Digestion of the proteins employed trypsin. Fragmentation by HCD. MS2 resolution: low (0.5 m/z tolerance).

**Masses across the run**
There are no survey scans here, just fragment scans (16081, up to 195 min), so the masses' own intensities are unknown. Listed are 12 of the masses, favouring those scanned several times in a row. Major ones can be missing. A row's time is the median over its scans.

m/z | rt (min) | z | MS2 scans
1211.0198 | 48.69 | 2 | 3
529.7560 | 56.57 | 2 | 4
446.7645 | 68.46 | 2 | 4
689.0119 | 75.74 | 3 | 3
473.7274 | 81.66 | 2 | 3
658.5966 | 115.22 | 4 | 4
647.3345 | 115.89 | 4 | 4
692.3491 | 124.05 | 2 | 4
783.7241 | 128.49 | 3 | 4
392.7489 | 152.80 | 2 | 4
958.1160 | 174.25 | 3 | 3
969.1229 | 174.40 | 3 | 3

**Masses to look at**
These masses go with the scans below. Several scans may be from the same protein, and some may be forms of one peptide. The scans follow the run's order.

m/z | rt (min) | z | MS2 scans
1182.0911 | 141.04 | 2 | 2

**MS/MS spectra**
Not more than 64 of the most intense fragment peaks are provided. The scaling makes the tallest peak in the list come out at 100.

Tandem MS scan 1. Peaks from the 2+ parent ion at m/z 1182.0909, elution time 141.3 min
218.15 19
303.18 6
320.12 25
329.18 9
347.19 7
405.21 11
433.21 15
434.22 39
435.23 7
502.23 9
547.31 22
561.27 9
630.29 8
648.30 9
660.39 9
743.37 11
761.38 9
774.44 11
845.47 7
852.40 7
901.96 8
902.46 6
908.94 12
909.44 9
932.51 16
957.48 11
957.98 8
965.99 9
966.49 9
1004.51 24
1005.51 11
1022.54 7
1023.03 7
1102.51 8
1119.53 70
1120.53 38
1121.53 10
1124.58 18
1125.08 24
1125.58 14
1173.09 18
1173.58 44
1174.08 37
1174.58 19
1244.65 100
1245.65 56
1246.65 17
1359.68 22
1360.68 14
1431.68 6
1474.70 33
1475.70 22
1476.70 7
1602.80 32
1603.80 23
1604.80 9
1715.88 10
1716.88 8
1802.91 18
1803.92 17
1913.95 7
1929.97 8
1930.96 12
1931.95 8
Candidates, best first:
1. DELADEITNSASGKSALLDEKR via the M+1 peak (confidence 0.45)
2. MTAESGPPPPQPEVLATVKEER (confidence 0.10)
The fragments do not clearly separate these candidates.
Assignments (top candidate):
218.15 19 unassigned
303.18 6 y2
320.12 25 unassigned
329.18 9 unassigned
347.19 7 unassigned
405.21 11 unassigned
433.21 15 unassigned
434.22 39 unassigned
435.23 7 unassigned
502.23 9 unassigned
547.31 22 y4
561.27 9 unassigned
630.29 8 unassigned
648.30 9 unassigned
660.39 9 y5
743.37 11 unassigned
761.38 9 unassigned
774.44 11 unassigned
845.47 7 y16^2
852.40 7 unassigned
901.96 8 unassigned
902.46 6 unassigned
908.94 12 unassigned
909.44 9 unassigned
932.51 16 unassigned
957.48 11 unassigned
957.98 8 unassigned
965.99 9 b19^2
966.49 9 unassigned
1004.51 24 unassigned
1005.51 11 unassigned
1022.54 7 unassigned
1023.03 7 unassigned
1102.51 8 unassigned
1119.53 70 unassigned
1120.53 38 unassigned
1121.53 10 unassigned
1124.58 18 y21^2
1125.08 24 unassigned
1125.58 14 unassigned
1173.09 18 unassigned
1173.58 44 unassigned
1174.08 37 unassigned
1174.58 19 unassigned
1244.65 100 unassigned
1245.65 56 unassigned
1246.65 17 unassigned
1359.68 22 unassigned
1360.68 14 unassigned
1431.68 6 b14
1474.70 33 unassigned
1475.70 22 unassigned
1476.70 7 unassigned
1602.80 32 unassigned
1603.80 23 unassigned
1604.80 9 unassigned
1715.88 10 unassigned
1716.88 8 unassigned
1802.91 18 unassigned
1803.92 17 unassigned
1913.95 7 b19-NH3
1929.97 8 unassigned
1930.96 12 b19
1931.95 8 b19 M+1

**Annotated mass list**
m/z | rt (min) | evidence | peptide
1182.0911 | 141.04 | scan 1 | DELADEITNSASGKSALLDEKR via the M+1 peak (only a guess)